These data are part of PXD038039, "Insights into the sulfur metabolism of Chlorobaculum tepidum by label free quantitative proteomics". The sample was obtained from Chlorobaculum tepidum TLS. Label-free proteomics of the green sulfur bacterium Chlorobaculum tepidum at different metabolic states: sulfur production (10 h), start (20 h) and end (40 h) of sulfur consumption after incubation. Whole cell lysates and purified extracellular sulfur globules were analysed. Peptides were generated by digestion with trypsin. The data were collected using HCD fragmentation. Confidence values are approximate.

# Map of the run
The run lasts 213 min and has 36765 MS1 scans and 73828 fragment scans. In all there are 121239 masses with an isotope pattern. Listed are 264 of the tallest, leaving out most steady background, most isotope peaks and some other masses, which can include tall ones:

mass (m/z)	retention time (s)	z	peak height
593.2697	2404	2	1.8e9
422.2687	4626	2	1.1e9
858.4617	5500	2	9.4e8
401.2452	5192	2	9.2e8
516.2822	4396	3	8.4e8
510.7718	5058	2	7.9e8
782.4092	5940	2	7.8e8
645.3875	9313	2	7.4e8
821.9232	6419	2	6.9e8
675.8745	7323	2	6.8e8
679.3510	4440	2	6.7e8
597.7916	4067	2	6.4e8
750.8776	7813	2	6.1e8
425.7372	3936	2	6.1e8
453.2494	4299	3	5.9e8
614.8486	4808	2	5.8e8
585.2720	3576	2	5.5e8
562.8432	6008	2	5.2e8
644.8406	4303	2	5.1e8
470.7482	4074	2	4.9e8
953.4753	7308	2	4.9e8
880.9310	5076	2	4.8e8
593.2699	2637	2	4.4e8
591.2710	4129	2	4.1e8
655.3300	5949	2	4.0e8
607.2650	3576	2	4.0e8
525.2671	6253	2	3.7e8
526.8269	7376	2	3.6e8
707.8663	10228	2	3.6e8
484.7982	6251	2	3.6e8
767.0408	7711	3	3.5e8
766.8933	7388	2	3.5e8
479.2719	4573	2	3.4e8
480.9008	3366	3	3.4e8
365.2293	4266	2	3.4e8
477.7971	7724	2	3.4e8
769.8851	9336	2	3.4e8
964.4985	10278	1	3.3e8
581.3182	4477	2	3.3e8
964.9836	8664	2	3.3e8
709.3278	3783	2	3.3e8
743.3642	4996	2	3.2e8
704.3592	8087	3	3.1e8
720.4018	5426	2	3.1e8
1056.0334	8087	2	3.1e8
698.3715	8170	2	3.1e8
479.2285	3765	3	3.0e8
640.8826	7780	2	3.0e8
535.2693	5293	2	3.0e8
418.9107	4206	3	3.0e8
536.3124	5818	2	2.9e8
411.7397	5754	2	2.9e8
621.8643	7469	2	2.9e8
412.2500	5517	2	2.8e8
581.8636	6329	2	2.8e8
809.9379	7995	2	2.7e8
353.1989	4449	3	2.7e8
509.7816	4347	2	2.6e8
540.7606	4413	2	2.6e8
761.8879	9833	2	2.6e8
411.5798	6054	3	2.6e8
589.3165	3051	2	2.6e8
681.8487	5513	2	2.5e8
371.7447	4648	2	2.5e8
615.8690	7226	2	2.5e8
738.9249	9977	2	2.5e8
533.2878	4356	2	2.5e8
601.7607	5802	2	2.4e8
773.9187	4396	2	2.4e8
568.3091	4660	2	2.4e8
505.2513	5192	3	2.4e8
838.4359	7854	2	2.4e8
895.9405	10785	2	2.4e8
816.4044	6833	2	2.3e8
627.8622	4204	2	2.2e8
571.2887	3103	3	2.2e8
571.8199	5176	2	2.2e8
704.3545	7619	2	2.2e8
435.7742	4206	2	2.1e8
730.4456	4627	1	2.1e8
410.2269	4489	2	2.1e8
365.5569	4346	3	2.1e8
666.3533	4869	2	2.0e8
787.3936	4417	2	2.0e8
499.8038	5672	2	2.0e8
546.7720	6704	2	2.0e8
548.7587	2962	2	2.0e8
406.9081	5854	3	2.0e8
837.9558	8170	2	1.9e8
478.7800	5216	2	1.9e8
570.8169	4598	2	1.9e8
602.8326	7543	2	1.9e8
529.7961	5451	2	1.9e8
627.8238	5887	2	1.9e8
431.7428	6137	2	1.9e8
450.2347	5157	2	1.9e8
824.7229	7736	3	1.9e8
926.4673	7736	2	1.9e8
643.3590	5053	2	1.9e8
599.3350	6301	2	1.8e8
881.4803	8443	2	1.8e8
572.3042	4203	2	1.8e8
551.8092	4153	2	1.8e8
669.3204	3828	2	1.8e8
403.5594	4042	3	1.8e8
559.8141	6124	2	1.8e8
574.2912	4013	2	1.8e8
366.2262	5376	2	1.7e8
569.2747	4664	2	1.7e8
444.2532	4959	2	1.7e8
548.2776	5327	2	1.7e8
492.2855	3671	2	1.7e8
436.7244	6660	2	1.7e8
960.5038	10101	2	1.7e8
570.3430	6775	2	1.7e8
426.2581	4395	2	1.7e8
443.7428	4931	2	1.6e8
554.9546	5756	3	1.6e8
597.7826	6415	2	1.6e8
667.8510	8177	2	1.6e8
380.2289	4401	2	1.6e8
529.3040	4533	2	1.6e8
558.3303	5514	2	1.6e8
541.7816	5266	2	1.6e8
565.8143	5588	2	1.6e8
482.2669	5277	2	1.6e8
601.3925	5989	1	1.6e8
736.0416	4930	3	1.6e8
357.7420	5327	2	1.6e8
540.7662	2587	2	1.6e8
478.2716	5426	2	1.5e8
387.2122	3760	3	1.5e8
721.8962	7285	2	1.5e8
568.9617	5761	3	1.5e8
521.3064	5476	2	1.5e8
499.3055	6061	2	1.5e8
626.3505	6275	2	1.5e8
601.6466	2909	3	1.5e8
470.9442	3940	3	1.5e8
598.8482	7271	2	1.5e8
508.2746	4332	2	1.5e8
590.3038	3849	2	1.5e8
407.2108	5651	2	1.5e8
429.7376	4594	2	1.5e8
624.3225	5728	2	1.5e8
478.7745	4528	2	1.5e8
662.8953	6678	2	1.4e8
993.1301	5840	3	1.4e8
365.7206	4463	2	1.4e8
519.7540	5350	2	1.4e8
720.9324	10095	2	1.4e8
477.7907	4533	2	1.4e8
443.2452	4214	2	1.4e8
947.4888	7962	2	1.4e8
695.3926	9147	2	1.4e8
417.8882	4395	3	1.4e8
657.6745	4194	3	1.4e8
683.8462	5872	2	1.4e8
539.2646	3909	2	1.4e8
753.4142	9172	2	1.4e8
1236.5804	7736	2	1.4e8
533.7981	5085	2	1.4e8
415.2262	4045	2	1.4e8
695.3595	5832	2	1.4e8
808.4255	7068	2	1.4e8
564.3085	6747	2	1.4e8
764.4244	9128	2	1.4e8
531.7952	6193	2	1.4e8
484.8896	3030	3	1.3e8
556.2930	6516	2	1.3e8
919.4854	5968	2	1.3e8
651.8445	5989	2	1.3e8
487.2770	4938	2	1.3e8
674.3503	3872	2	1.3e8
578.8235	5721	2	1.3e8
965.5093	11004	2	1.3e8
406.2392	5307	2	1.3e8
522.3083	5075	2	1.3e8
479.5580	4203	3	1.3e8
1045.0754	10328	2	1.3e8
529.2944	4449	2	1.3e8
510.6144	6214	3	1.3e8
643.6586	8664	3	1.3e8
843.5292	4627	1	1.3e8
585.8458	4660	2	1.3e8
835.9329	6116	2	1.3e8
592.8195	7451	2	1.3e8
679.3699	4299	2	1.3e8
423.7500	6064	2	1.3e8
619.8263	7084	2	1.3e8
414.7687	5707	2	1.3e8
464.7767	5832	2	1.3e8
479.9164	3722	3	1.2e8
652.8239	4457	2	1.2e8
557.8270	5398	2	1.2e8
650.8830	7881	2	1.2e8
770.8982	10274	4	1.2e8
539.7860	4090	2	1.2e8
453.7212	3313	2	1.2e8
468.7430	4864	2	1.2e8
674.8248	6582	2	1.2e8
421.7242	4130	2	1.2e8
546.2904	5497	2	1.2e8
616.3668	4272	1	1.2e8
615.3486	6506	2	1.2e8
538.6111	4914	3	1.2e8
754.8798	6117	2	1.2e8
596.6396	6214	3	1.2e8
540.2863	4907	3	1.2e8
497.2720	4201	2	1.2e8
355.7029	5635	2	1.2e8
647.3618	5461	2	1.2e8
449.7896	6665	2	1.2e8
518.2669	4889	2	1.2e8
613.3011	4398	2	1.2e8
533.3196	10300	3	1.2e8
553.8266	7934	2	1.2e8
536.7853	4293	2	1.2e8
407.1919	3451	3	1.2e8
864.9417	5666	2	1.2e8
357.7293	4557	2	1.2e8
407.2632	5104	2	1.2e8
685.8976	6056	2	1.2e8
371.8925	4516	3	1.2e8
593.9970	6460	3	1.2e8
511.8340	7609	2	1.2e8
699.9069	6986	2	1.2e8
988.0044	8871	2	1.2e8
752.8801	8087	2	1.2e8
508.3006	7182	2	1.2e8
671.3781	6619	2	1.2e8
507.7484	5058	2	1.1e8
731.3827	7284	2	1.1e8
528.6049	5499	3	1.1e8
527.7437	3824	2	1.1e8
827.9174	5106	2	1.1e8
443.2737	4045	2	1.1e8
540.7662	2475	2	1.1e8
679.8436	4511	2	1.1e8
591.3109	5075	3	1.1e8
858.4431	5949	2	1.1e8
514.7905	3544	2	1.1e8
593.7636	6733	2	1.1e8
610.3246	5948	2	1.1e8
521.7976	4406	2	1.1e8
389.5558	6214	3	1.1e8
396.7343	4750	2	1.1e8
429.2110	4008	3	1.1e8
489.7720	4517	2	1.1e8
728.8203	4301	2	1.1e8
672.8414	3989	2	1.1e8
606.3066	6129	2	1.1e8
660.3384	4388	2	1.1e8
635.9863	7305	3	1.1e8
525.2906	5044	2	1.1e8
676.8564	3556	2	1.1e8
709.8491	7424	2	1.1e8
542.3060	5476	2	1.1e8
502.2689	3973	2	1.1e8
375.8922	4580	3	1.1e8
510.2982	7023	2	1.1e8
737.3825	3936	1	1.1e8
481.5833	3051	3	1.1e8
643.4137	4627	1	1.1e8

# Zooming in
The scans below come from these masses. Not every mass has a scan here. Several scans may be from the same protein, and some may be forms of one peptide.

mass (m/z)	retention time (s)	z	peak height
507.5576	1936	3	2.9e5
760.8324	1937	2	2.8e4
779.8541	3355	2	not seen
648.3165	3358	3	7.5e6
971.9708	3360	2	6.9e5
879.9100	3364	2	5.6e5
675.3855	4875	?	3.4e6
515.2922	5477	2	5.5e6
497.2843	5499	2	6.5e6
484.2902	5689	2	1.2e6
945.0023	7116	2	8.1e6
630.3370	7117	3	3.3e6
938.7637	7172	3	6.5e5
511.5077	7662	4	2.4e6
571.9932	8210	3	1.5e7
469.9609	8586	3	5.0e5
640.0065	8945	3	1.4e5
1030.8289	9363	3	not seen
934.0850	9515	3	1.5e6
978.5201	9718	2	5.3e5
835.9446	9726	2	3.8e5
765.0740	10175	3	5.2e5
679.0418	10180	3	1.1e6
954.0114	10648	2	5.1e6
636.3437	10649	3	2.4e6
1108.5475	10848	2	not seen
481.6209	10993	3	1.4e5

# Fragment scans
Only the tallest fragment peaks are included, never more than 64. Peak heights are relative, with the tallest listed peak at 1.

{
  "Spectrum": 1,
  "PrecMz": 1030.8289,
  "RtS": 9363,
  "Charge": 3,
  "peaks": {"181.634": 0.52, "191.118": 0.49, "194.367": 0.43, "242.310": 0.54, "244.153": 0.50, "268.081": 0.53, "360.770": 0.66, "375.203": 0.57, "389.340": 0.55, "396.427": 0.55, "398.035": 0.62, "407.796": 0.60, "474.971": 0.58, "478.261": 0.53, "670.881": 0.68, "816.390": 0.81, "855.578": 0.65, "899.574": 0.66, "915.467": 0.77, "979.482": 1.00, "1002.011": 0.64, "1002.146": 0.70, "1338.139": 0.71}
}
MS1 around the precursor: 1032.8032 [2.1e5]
Top hit: NIFENHAAVM(+15.99)M(+15.99)LIDAESGSIVDANQAAAR 0.60; else anything else 0.40
What each peak is:
b3+	375.203
y8+	816.390
y9+	915.467
b9-NH3+	979.482

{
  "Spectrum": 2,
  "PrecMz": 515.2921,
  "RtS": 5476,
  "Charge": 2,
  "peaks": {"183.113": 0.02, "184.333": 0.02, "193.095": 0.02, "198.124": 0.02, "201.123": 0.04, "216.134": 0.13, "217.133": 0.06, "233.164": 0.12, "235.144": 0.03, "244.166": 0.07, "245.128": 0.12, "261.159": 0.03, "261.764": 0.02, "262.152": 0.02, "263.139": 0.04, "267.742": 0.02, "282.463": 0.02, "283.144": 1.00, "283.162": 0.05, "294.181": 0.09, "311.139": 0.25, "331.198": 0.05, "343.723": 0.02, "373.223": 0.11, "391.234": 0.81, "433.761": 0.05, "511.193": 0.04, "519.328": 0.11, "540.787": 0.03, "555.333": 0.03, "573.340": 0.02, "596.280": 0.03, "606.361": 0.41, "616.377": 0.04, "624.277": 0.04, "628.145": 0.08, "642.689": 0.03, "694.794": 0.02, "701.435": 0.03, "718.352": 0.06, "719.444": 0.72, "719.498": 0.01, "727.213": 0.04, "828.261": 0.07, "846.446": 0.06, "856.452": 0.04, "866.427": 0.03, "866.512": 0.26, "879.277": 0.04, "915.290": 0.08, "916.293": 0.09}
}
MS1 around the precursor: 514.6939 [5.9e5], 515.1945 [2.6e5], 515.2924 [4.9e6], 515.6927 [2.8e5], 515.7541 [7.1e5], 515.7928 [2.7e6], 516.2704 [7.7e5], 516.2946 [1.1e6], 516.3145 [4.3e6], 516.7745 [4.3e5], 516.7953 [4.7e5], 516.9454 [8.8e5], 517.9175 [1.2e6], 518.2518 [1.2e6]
Top hit: YFISKPFK 0.99
What each peak is:
int. IS-H2O	183.113
int. SK-H2O	198.124
int. IS	201.123
int. SK	216.134
int. PF-CO	217.133
int. FI-CO	233.164
int. PF	245.128
int. FI	261.159
a2+	283.144
y2+	294.181
b2+	311.139
y3-H2O+	373.223
y3+	391.234
y7++	433.761
y4+	519.328
y5+	606.361
y6-H2O+	701.435
y6+	719.444
y7+	866.512

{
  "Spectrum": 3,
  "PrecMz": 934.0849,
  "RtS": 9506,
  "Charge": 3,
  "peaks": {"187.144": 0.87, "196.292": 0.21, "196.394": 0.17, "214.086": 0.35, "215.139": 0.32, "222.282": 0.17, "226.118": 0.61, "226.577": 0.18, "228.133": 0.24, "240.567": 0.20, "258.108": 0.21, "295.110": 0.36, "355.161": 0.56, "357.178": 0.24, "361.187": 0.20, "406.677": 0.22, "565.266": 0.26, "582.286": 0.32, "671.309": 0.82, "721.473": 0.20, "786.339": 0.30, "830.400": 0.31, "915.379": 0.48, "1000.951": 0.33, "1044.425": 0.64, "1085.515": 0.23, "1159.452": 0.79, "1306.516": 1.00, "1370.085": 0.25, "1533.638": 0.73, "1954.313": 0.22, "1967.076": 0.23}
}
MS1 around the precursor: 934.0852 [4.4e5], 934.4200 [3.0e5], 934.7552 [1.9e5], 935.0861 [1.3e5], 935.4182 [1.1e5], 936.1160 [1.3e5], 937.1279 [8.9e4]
Top hit: TIFM(+15.99)SGFPQEINLFDEEDTEHER 0.90
What each peak is:
a2+	187.144
b2+	215.139
int. PQ	226.118
int. IN	228.133
int. QE	258.108
int. FM(+15.99)	295.110
int. PQE	355.161
int. EIN	357.178
int. PQEIN	582.286
y5+	671.309
y6+	786.339
y7+	915.379
y16++	1000.951
y8+	1044.425
y9+	1159.452
y10+	1306.516
y12+	1533.638

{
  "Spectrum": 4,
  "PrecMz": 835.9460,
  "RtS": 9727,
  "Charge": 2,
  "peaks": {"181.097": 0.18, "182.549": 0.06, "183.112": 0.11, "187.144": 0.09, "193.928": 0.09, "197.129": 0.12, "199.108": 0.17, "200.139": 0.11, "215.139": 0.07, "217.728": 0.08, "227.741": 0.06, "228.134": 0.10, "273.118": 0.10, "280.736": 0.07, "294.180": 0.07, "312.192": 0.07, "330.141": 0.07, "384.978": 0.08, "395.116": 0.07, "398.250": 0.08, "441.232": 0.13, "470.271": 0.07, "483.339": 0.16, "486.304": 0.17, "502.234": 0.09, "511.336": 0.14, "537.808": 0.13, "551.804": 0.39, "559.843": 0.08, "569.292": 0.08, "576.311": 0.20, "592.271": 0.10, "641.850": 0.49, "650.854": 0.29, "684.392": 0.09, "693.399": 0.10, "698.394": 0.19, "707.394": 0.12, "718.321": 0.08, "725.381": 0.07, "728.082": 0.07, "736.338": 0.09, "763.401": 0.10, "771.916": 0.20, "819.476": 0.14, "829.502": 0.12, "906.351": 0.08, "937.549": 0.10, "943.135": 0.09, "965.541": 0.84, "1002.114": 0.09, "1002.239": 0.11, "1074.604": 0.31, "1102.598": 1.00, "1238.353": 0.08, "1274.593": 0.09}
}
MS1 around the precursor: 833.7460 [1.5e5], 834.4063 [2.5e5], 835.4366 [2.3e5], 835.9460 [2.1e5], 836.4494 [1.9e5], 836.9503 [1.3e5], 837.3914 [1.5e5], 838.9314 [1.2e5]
Top hit: none found

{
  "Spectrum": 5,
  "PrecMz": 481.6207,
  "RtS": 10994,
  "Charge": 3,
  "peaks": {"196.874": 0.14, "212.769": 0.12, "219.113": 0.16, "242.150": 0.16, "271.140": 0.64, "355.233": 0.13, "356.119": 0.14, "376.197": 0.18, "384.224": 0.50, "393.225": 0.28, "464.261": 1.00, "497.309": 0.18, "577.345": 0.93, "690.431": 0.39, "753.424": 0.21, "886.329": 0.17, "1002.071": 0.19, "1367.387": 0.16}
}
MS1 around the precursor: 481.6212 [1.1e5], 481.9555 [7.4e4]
Top hit: AAQLIQQLLAFAR 0.99
What each peak is:
int. AF	219.113
int. QL	242.150
b3+	271.140
int. QLI	355.233
y3-NH3+	376.197
b4+	384.224
y3+	393.225
y4+	464.261
b5+	497.309
y5+	577.345
y6+	690.431
b7+	753.424

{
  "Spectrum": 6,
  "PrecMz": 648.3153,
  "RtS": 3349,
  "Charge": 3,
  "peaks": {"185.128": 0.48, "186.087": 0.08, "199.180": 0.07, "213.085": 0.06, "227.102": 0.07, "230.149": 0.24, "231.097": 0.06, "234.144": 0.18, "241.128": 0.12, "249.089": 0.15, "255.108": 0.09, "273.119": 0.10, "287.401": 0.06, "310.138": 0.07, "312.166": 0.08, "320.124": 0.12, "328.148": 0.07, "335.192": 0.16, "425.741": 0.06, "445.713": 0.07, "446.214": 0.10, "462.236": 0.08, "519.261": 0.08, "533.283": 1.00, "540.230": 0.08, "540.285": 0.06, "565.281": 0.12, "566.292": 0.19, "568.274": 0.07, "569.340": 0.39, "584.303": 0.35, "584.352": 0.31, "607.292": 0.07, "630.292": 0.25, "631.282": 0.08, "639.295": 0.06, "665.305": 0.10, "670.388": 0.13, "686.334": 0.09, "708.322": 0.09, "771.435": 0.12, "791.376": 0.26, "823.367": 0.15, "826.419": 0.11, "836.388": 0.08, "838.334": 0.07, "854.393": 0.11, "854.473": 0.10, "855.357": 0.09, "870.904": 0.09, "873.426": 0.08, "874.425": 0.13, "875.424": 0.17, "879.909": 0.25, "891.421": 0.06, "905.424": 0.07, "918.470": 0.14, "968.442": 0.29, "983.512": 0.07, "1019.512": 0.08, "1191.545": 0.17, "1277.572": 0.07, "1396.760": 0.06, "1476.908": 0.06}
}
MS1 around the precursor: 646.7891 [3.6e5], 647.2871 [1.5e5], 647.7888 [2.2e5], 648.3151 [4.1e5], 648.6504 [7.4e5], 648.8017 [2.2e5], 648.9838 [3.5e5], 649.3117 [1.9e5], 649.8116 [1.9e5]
Top hit: AILTESHGTQNPETETKS 0.99
What each peak is:
b2+	185.128
y2+	234.144
int. PET-H2O	310.138
int. PET	328.148
y3+	335.192
y5+	565.281
b11-NH3++	568.274
int. PETETK	686.334
y13++	708.322
y7+	791.376
y15++	823.367
y16-H2O++	870.904
y16++	879.909
y8+	905.424
y11+	1191.545
Likely interfering peptide: M(+15.99)TEM(+15.99)TTPLSPR (2+, m/z 648.30): b2+ 249.089, y5+ 569.340, y6+ 670.388, y7+ 771.435, y8+ 918.470

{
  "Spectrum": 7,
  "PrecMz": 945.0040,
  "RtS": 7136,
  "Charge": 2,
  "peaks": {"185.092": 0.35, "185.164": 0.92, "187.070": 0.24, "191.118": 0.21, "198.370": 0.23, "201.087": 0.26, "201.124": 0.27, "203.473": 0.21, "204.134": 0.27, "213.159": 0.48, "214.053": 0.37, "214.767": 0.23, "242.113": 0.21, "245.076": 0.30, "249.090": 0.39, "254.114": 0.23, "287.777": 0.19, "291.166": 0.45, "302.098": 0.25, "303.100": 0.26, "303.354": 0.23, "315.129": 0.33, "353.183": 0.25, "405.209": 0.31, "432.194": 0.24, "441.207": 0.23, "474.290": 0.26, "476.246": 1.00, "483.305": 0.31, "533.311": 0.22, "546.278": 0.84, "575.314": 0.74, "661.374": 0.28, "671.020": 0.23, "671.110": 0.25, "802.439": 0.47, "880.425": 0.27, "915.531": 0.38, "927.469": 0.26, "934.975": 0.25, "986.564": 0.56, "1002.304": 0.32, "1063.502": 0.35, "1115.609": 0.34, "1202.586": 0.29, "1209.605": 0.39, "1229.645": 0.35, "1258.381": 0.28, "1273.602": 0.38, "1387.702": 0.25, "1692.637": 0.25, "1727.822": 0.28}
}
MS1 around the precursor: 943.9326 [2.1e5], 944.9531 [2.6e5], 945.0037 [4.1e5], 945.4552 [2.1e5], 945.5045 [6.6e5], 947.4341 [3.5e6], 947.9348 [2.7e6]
Top hit: VLSTTSANEAINIVANSGK 0.99
What each peak is:
a2+	185.164
y2+	204.134
b2+	213.159
y3+	291.166
int. ANE	315.129
y4+	405.209
y5+	476.246
y6+	575.314
y8+	802.439
y9+	915.531
y10+	986.564
y11+	1115.609
y12+	1229.645

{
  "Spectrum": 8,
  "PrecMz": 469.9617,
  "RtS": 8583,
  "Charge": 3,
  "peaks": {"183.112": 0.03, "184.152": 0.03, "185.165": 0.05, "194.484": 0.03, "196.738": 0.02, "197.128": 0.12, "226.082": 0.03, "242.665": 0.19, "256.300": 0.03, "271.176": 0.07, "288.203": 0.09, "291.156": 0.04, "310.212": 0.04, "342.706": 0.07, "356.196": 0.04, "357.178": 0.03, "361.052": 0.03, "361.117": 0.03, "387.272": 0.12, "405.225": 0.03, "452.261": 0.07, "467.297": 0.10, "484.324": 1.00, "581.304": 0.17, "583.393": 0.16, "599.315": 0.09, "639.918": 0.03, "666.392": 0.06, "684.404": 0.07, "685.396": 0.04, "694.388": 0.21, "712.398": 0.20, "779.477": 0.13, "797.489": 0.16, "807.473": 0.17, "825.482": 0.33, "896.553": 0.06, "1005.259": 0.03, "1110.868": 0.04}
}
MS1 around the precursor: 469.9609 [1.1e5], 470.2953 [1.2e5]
Top hit: EAIRELIVPVIR 0.99
What each peak is:
int. VP	197.128
y4++	242.665
y2-NH3+	271.176
y2+	288.203
b5-H2O++	291.156
int. IVP	310.212
y3+	387.272
b4-H2O+	452.261
y4-NH3+	467.297
y4+	484.324
b5-H2O+	581.304
y5+	583.393
b5+	599.315
y11++	639.918
a6+	684.404
b6-H2O+	694.388
b6+	712.398
a7+	797.489
b7-H2O+	807.473
b7+	825.482

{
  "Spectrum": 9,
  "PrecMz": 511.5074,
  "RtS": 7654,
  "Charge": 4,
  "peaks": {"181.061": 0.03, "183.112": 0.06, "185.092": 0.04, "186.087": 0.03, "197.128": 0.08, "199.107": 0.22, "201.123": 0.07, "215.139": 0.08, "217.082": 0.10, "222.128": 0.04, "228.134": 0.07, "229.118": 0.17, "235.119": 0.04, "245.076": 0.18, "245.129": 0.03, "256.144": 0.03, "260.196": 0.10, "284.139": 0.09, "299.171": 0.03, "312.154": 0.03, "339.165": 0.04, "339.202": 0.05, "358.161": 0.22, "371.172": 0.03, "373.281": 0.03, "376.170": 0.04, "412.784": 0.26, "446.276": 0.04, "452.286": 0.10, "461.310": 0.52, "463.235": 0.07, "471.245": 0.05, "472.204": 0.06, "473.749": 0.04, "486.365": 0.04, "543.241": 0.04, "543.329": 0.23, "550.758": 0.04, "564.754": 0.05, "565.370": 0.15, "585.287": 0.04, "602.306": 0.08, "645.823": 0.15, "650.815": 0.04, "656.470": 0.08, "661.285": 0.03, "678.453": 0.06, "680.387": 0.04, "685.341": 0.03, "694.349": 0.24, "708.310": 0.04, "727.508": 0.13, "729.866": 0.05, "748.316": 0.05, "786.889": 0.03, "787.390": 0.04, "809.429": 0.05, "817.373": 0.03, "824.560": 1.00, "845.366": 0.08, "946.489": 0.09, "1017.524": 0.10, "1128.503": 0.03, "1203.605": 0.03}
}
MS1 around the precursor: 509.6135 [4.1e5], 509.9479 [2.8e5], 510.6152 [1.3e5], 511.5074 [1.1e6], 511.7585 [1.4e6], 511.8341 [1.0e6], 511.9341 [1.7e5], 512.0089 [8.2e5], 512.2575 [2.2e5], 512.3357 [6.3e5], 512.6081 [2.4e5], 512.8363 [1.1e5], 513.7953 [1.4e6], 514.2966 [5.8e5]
Top hit: IDEINAPSWAHEHPWLK 0.99
What each peak is:
a2+	201.123
b2+	229.118
y2+	260.196
int. INA	299.171
b3+	358.161
int. PSW	371.172
y3+	446.276
y11+++	463.235
b4+	471.245
int. DEIN	472.204
y7++	473.749
y4+	543.329
b5+	585.287
y9++	602.306
y10++	645.823
y5+	680.387
y11-H2O++	685.341
y11++	694.349
int. PSWAHE	708.310
y12++	729.866
y13++	786.889
y13++ M+1	787.390
y6+	809.429
y7+	946.489
y8+	1017.524
y9+	1203.605
Likely interfering peptide: TPPAAVLLLK (2+, m/z 511.83): b2+ 199.107, y3+ 373.281, y4+ 486.365, y6+ 656.470, y7+ 727.508, y8+ 824.560

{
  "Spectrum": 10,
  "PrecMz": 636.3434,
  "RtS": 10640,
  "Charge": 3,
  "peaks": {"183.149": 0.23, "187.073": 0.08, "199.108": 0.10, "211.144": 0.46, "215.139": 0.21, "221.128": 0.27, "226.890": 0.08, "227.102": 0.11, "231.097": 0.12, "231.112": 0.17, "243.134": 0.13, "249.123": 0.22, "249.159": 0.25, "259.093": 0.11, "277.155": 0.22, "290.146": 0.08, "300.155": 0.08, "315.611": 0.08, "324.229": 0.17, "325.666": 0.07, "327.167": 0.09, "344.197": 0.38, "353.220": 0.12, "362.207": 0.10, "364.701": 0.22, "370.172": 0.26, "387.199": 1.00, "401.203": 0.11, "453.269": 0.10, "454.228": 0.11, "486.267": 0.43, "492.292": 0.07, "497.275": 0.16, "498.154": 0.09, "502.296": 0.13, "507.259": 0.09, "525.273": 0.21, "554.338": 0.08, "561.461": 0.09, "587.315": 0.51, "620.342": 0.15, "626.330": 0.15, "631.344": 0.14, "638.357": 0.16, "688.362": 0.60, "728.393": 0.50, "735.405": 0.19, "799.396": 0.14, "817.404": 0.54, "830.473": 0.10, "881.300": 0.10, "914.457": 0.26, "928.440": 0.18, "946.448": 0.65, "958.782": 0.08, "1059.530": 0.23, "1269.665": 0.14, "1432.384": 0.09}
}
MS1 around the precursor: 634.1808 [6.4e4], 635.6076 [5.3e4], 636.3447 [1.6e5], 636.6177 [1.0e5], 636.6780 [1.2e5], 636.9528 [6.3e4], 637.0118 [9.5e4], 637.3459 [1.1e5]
Top hit: FTIYLPLIEETTVPDR 0.99
What each peak is:
int. LP-CO	183.149
int. LP	211.144
int. TI	215.139
a2+	221.128
int. ET	231.097
b2-H2O+	231.112
int. IE	243.134
b2+	249.123
int. IY-CO	249.159
int. EE	259.093
int. IY	277.155
y2+	290.146
int. LPL	324.229
b3-H2O+	344.197
b3+	362.207
y3-NH3+	370.172
y3+	387.199
int. PLIE	453.269
y4+	486.267
a4+	497.275
b4-H2O+	507.259
b4+	525.273
y5+	587.315
b5-H2O+	620.342
y11-H2O++	626.330
b5+	638.357
y6+	688.362
b6+	735.405
y7-H2O+	799.396
y7+	817.404
b7-H2O+	830.473
y8-H2O+	928.440
y8+	946.448
y9+	1059.530
y11+	1269.665

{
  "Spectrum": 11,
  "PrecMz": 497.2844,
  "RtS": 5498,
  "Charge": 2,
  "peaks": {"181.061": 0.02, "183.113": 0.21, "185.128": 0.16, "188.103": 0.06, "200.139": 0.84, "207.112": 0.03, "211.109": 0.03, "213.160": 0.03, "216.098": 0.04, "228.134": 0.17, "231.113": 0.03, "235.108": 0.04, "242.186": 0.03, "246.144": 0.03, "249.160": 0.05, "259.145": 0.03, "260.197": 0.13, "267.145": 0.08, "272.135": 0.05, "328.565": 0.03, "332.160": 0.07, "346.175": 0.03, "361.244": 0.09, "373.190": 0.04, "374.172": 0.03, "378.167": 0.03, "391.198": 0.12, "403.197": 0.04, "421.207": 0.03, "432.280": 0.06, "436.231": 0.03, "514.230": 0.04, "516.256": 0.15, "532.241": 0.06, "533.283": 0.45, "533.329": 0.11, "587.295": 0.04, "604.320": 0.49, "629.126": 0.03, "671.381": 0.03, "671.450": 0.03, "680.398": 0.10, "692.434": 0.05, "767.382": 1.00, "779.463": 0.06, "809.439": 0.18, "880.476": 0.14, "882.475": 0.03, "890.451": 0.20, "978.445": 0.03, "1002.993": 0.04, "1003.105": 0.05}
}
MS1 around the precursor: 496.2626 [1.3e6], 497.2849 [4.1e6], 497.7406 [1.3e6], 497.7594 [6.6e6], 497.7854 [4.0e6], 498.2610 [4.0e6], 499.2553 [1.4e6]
Top hit: LAEFTATIK 0.99
What each peak is:
b2+	185.128
y2-H2O+	242.186
y2+	260.197
y3+	361.244
y4+	432.280
y5+	533.329
y6+	680.398
y7+	809.439
y8+	880.476
Likely interfering peptide: NLYAPFNR (2+, m/z 497.76): b2+ 228.134, b3+ 391.198, y3+ 436.231, y4+ 533.283, y5+ 604.320, y6+ 767.382

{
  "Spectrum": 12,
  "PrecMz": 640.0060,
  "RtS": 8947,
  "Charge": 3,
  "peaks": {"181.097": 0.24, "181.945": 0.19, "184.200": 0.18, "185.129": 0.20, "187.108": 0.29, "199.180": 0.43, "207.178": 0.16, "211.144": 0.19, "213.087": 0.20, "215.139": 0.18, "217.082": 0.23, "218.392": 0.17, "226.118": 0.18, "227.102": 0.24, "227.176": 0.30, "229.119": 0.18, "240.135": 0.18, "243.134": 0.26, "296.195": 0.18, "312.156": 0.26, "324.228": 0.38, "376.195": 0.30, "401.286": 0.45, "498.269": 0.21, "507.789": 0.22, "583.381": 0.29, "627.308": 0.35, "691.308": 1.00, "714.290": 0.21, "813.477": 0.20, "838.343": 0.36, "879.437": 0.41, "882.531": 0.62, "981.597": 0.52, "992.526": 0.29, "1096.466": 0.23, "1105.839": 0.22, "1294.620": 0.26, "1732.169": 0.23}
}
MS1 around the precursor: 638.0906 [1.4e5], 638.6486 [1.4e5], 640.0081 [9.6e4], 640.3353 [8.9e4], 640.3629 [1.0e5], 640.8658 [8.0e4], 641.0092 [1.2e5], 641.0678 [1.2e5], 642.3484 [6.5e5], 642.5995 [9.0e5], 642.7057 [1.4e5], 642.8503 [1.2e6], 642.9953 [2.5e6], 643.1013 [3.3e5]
Top hit: KIDLLLADVVM(+15.99)PEM(+15.99)NGK 0.90
What each peak is:
y2-NH3+	187.108
b5+	583.381
y6-CH4SO+	627.308
y6+	691.308
y7+	838.343
b8+	882.531
b9+	981.597

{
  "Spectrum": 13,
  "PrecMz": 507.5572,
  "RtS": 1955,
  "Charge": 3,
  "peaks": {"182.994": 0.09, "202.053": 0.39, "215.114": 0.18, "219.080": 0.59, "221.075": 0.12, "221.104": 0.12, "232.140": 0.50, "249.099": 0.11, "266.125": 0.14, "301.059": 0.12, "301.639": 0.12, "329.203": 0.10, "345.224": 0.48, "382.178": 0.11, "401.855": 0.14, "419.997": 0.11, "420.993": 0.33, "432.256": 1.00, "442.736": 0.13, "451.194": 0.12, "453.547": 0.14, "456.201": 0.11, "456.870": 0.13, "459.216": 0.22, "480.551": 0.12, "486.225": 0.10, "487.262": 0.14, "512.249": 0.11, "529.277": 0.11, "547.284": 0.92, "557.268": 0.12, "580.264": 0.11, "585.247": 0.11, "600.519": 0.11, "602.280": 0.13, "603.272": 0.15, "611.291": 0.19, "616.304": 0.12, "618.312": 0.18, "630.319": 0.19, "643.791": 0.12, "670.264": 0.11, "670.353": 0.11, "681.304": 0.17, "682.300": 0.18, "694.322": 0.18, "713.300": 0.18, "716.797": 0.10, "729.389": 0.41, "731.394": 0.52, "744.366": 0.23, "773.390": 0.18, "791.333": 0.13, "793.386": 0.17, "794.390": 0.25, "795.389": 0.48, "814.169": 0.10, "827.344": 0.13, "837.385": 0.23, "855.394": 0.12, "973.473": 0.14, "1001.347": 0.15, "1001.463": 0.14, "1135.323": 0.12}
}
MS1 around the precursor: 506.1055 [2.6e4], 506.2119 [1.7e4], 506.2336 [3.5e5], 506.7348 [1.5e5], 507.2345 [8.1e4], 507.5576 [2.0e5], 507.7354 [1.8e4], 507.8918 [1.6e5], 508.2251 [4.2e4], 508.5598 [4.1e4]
Top hit: AM(+15.99)QHTQNM(+15.99)DSIGR 0.99
What each peak is:
y2-NH3+	215.114
b2+	219.080
y2+	232.140
y3+	345.224
y4+	432.256
parent-CH4SO+++	486.225
y5-H2O+	529.277
y5+	547.284
b5+	585.247
y6-CH4SO+	630.319
y6+	694.322
b6+	713.300
y12-NH3++	716.797
y7-CH4SO+	744.366
y7-NH3+	791.333
b7+	827.344
y9-CH4SO+	973.473

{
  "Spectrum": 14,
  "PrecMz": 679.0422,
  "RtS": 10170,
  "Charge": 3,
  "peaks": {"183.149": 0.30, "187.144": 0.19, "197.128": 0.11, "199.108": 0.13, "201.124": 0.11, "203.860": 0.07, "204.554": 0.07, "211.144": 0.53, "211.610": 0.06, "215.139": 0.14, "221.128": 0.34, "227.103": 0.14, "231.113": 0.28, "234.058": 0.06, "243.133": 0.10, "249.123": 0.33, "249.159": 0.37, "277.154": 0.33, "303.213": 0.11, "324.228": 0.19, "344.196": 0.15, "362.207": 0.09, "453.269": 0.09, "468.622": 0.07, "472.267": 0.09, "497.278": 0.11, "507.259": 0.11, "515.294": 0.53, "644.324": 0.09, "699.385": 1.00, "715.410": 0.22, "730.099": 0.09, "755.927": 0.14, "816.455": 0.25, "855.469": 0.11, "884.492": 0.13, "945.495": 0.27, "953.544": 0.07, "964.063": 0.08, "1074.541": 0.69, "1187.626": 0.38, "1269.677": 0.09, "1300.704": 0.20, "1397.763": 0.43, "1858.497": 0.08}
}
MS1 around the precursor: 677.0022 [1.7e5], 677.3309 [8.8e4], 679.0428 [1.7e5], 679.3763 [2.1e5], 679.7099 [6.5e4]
Relative to scan 10, this peptide measures about 128.10 Da heavier. Recurring here: scan 10's b2+ and b3+. Shifted by that mass: scan 10's y3+ to 515.294 (y4+ here), y5+ to 715.410 (y6+ here), y6+ to 816.455 (y7+ here), y7+ to 945.495 (y8+ here), y8+ to 1074.541 (y9+ here).
Top hit: FTIYLPLIEETTVPDRK 0.99
What each peak is:
int. LP-CO	183.149
int. TI-CO	187.144
int. VP	197.128
int. TV	201.124
int. LP	211.144
int. TI	215.139
a2+	221.128
b2-H2O+	231.113
int. IE	243.133
b2+	249.123
int. IY-CO	249.159
int. IY	277.154
y2+	303.213
int. LPL	324.228
b3-H2O+	344.196
b3+	362.207
int. PLIE	453.269
y4-H2O+	497.278
b4-H2O+	507.259
y4+	515.294
y12++	699.385
y6+	715.410
y13++	755.927
y7+	816.455
y8+	945.495
y9+	1074.541
y10+	1187.626
y11+	1300.704
y12+	1397.763

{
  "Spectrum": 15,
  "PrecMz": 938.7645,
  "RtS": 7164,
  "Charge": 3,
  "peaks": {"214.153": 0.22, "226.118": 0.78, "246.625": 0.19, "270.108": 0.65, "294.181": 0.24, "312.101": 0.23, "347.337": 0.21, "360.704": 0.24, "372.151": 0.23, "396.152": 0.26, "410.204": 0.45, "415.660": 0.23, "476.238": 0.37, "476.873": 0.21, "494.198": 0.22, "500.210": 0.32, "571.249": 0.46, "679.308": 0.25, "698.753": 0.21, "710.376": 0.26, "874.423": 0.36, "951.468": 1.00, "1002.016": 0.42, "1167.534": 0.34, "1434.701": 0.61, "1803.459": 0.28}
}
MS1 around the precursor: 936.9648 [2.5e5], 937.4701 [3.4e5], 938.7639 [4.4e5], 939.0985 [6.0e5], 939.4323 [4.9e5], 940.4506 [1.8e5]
Top hit: NEQQAPSPQPDGMPAVDTPQGNNFFK 0.90
What each peak is:
int. PDG	270.108
y2+	294.181
b3+	372.151
int. PSPQ	410.204
y8++	476.238
b4+	500.210
b5+	571.249
y8+	951.468
y10+	1167.534
y13+	1434.701

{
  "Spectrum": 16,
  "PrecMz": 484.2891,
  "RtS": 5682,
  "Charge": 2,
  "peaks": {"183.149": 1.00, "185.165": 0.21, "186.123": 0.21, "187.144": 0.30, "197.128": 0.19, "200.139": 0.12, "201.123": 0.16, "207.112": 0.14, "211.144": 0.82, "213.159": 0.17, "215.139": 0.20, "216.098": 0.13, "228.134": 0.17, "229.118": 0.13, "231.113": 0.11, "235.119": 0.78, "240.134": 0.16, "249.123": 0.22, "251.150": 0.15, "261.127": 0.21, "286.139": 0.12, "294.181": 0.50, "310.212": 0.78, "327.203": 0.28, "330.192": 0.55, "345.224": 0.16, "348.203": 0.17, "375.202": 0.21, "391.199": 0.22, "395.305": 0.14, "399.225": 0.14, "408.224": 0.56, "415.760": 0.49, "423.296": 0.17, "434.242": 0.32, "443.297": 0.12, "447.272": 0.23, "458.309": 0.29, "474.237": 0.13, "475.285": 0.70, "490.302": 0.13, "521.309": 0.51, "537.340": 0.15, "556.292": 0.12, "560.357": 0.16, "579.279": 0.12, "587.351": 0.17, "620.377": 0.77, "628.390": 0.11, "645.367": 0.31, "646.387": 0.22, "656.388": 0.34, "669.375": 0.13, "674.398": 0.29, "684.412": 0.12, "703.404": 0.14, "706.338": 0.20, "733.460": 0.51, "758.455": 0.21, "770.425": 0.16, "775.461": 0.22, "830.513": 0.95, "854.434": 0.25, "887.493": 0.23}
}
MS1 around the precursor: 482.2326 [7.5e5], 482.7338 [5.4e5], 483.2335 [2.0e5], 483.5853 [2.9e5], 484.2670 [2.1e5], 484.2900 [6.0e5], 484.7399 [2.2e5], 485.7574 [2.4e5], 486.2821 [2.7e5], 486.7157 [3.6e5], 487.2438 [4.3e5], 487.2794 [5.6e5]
Top hit: HPIVINFK 0.99
What each peak is:
int. PI-CO	183.149
int. IV-CO	185.165
int. IN-CO	200.139
int. PI	211.144
int. IV	213.159
int. IN	228.134
b2+	235.119
y2+	294.181
int. PIV	310.212
int. VIN	327.203
b3-H2O+	330.192
b3+	348.203
int. INF	375.202
y3-NH3+	391.199
y3+	408.224
y7++	415.760
int. PIVI	423.296
b4+	447.272
parent-H2O++	475.285
y4+	521.309
int. PIVIN	537.340
b5+	560.357
y5+	620.377
b6-H2O+	656.388
b6+	674.398
int. PIVINF	684.412
y6+	733.460
y7+	830.513

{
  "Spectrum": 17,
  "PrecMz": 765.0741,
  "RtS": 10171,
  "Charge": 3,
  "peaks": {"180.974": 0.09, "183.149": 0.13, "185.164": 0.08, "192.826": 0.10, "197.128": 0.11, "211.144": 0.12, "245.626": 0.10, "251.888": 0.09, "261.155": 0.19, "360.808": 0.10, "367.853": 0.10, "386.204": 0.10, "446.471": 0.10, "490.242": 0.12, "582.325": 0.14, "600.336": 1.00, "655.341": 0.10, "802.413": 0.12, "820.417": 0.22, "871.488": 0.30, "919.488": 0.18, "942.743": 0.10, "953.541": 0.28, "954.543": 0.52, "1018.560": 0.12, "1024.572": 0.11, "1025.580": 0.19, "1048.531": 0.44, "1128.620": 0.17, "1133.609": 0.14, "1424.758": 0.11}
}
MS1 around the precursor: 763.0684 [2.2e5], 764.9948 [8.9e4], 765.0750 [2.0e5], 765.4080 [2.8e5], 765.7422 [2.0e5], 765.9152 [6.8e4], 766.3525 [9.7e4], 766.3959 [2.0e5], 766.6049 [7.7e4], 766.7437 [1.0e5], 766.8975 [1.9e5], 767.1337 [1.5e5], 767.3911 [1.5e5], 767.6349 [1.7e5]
Top hit: KADGTLSFVELNFGTIPLENK 0.90
What each peak is:
int. IP-CO	183.149
int. IP	211.144
y2+	261.155
y5-H2O+	582.325
y5+	600.336
b7-H2O+	655.341
b8-H2O+	802.413
b8+	820.417
y8+	871.488
b9+	919.488
y9+	1018.560
b10+	1048.531

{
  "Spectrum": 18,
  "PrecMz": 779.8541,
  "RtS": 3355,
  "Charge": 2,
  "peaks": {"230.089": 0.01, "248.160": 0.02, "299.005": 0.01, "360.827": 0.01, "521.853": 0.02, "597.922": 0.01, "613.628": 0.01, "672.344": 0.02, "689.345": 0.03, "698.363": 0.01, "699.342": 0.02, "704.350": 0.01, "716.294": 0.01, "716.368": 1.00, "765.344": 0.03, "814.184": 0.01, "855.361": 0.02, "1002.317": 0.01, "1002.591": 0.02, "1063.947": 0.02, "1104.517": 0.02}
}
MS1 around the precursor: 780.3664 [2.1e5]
Top hit: TESHGTQNPETETK 0.60; else anything else 0.40
What each peak is:
y2+	248.160
y6+	704.350
b8+	855.361
y10+	1104.517

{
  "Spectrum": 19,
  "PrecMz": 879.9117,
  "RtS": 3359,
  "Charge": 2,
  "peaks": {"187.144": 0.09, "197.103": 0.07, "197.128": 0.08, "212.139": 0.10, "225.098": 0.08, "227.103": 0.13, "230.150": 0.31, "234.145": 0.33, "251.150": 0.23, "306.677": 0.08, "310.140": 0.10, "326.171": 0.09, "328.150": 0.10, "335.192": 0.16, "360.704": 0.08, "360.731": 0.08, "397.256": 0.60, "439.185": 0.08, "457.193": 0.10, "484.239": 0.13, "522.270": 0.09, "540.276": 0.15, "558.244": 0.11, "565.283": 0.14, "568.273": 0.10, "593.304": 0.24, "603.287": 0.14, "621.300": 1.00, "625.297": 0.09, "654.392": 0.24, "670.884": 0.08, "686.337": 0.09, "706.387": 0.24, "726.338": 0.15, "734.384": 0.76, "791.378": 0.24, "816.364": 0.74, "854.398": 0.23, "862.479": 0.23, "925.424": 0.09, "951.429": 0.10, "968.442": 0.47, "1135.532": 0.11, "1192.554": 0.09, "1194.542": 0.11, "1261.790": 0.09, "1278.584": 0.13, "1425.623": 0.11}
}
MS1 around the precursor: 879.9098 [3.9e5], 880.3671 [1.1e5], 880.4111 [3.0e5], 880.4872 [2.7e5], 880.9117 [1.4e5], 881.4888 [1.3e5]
Relative to scan 6, the neutral mass is about 184.12 Da lighter. Recurring here: scan 6's y2+, y3+, y5+ and y7+.
Top hit: LTESHGTQNPETETKS 0.99
What each peak is:
a2+	187.144
b2-H2O+	197.128
y2+	234.145
int. PET-H2O	310.140
b3-H2O+	326.171
int. PET	328.150
y3+	335.192
int. PETE	457.193
a5+	540.276
int. PETET	558.244
y5+	565.283
b5+	568.273
b6+	625.297
int. PETETK	686.337
b7+	726.338
y7+	791.378
b8+	854.398
b9+	968.442
b11+	1194.542

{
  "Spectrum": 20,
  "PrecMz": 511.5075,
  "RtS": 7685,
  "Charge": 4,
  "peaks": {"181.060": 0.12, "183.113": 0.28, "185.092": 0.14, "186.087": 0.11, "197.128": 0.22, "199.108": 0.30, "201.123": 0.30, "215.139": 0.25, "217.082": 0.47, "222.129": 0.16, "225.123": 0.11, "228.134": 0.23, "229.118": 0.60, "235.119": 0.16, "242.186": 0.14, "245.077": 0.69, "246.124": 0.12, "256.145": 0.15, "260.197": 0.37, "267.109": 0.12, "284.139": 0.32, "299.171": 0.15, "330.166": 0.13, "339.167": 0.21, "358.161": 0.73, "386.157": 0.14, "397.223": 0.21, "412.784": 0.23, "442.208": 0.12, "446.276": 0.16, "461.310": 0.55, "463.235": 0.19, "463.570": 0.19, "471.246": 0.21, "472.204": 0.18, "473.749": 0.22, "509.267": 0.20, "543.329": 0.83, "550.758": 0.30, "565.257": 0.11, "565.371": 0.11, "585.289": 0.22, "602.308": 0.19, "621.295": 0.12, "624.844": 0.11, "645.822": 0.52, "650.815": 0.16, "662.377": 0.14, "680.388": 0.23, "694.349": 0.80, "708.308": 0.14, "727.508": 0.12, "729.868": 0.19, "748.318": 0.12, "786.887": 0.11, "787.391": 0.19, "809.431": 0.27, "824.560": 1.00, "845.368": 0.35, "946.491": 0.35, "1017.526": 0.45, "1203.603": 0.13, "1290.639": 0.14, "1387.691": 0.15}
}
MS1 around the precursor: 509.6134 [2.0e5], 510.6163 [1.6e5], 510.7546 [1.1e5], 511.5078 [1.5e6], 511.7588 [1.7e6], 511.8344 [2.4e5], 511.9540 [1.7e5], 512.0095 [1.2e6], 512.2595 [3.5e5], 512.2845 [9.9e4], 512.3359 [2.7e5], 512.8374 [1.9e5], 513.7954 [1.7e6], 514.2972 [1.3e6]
Same precursor as scan 9. Shared peaks include scan 9's y8+, y9+, y9++, y10++, y11++, y11+++, y12++ and y13++.
Top hit: IDEINAPSWAHEHPWLK 0.99
What each peak is:
int. PS	185.092
int. NA	186.087
a2+	201.123
int. DE-CO	217.082
int. IN	228.134
b2+	229.118
int. HP	235.119
y2-H2O+	242.186
int. DE	245.077
int. PW-CO	256.145
y2+	260.197
int. HE	267.109
int. PW	284.139
int. INA	299.171
a3+	330.166
b3+	358.161
int. PWL	397.223
int. APSW	442.208
y3+	446.276
y11+++	463.235
y11+++ M+1	463.570
b4+	471.246
int. DEIN	472.204
y7++	473.749
y8++	509.267
y4+	543.329
b5+	585.289
y9++	602.308
y10++	645.822
y5+	680.388
y11++	694.349
int. PSWAHE	708.308
y12++	729.868
y13++	786.887
y13++ M+1	787.391
y6+	809.431
y7+	946.491
y8+	1017.526
y9+	1203.603
y10+	1290.639
y11+	1387.691

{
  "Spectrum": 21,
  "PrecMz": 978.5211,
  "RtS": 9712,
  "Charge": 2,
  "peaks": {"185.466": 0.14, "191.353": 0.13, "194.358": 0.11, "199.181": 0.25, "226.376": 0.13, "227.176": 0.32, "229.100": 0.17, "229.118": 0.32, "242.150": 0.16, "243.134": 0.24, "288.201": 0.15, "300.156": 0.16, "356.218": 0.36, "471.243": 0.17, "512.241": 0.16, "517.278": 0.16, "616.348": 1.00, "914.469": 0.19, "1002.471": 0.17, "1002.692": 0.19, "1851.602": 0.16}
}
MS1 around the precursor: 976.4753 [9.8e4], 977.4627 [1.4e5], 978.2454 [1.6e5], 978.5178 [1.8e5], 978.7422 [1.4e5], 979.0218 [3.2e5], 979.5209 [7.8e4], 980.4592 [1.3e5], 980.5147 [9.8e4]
Top hit: ILELDTALQDEVPMLQK 0.60; else anything else 0.40
What each peak is:
a2+	199.181
b2+	227.176
int. PM	229.100
int. LD	229.118
int. LQ	242.150
int. LE	243.134
b3+	356.218
y8-H2O++	471.243
y5+	616.348

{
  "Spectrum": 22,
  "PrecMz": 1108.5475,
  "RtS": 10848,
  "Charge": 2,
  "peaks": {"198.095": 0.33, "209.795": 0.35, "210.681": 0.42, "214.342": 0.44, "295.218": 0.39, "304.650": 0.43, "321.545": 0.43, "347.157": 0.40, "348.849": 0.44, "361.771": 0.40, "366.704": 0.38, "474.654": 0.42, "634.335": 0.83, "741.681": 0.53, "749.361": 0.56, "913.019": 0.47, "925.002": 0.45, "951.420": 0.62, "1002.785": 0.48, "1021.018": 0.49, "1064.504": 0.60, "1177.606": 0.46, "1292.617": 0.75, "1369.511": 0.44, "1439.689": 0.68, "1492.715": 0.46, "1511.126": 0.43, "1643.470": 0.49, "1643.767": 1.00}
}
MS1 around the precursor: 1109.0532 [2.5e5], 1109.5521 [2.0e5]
Top hit: LTGSTLGFFDLISDDQSIMR 0.90
What each peak is:
int. TGST	347.157
y5+	634.335
y6+	749.361
y8+	951.420
y9+	1064.504
y11+	1292.617
y12+	1439.689
y14+	1643.767

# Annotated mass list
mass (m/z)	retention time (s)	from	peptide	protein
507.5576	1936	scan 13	AM(+15.99)QHTQNM(+15.99)DSIGR	histidine kinase (Q8KF01)
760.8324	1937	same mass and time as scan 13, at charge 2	AM(+15.99)QHTQNM(+15.99)DSIGR	histidine kinase (Q8KF01)
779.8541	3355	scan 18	TESHGTQNPETETK (uncertain)	histidine kinase (Q8KF01), if the peptide is right
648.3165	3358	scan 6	AILTESHGTQNPETETKS	histidine kinase (Q8KF01)
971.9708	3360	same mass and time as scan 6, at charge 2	AILTESHGTQNPETETKS	histidine kinase (Q8KF01)
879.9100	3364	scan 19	LTESHGTQNPETETKS	histidine kinase (Q8KF01)
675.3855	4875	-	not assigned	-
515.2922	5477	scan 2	YFISKPFK	histidine kinase (Q8KF01)
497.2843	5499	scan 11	LAEFTATIK	histidine kinase (Q8KF01)
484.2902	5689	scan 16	HPIVINFK	histidine kinase (Q8KF01)
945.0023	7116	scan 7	VLSTTSANEAINIVANSGK	histidine kinase (Q8KF01)
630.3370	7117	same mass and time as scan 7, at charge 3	VLSTTSANEAINIVANSGK	histidine kinase (Q8KF01)
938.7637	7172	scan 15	NEQQAPSPQPDGMPAVDTPQGNNFFK	histidine kinase (Q8KF01)
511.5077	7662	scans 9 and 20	IDEINAPSWAHEHPWLK	histidine kinase (Q8KF01)
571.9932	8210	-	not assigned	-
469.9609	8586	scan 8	EAIRELIVPVIR	histidine kinase (Q8KF01)
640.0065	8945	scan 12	KIDLLLADVVM(+15.99)PEM(+15.99)NGK	histidine kinase (Q8KF01)
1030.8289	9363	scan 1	NIFENHAAVM(+15.99)M(+15.99)LIDAESGSIVDANQAAAR (uncertain)	histidine kinase (Q8KF01), if the peptide is right
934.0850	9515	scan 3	TIFM(+15.99)SGFPQEINLFDEEDTEHER	histidine kinase (Q8KF01)
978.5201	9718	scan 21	ILELDTALQDEVPMLQK (uncertain)	histidine kinase (Q8KF01), if the peptide is right
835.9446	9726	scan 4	not assigned	-
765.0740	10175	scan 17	KADGTLSFVELNFGTIPLENK	histidine kinase (Q8KF01)
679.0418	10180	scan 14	FTIYLPLIEETTVPDRK	histidine kinase (Q8KF01)
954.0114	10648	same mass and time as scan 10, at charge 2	FTIYLPLIEETTVPDR	histidine kinase (Q8KF01)
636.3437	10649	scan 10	FTIYLPLIEETTVPDR	histidine kinase (Q8KF01)
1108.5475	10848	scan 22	LTGSTLGFFDLISDDQSIMR	histidine kinase (Q8KF01)
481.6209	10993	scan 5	AAQLIQQLLAFAR	histidine kinase (Q8KF01)

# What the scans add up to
- Scans 2, 3, 5, 6, 7, 8, 9, 10, 11, 12, 13, 14, 15, 16, 17, 19, 20 and 22: 17 peptides of histidine kinase (CT0531, Q8KF01). These scans cover residues 10-35, 78-94, 110-130, 179-198, 215-222, 254-265, 316-328, 375-387, 548-564, 603-638 and 653-710 of its 710 residues. Scans 1, 18 and 21 may belong here too.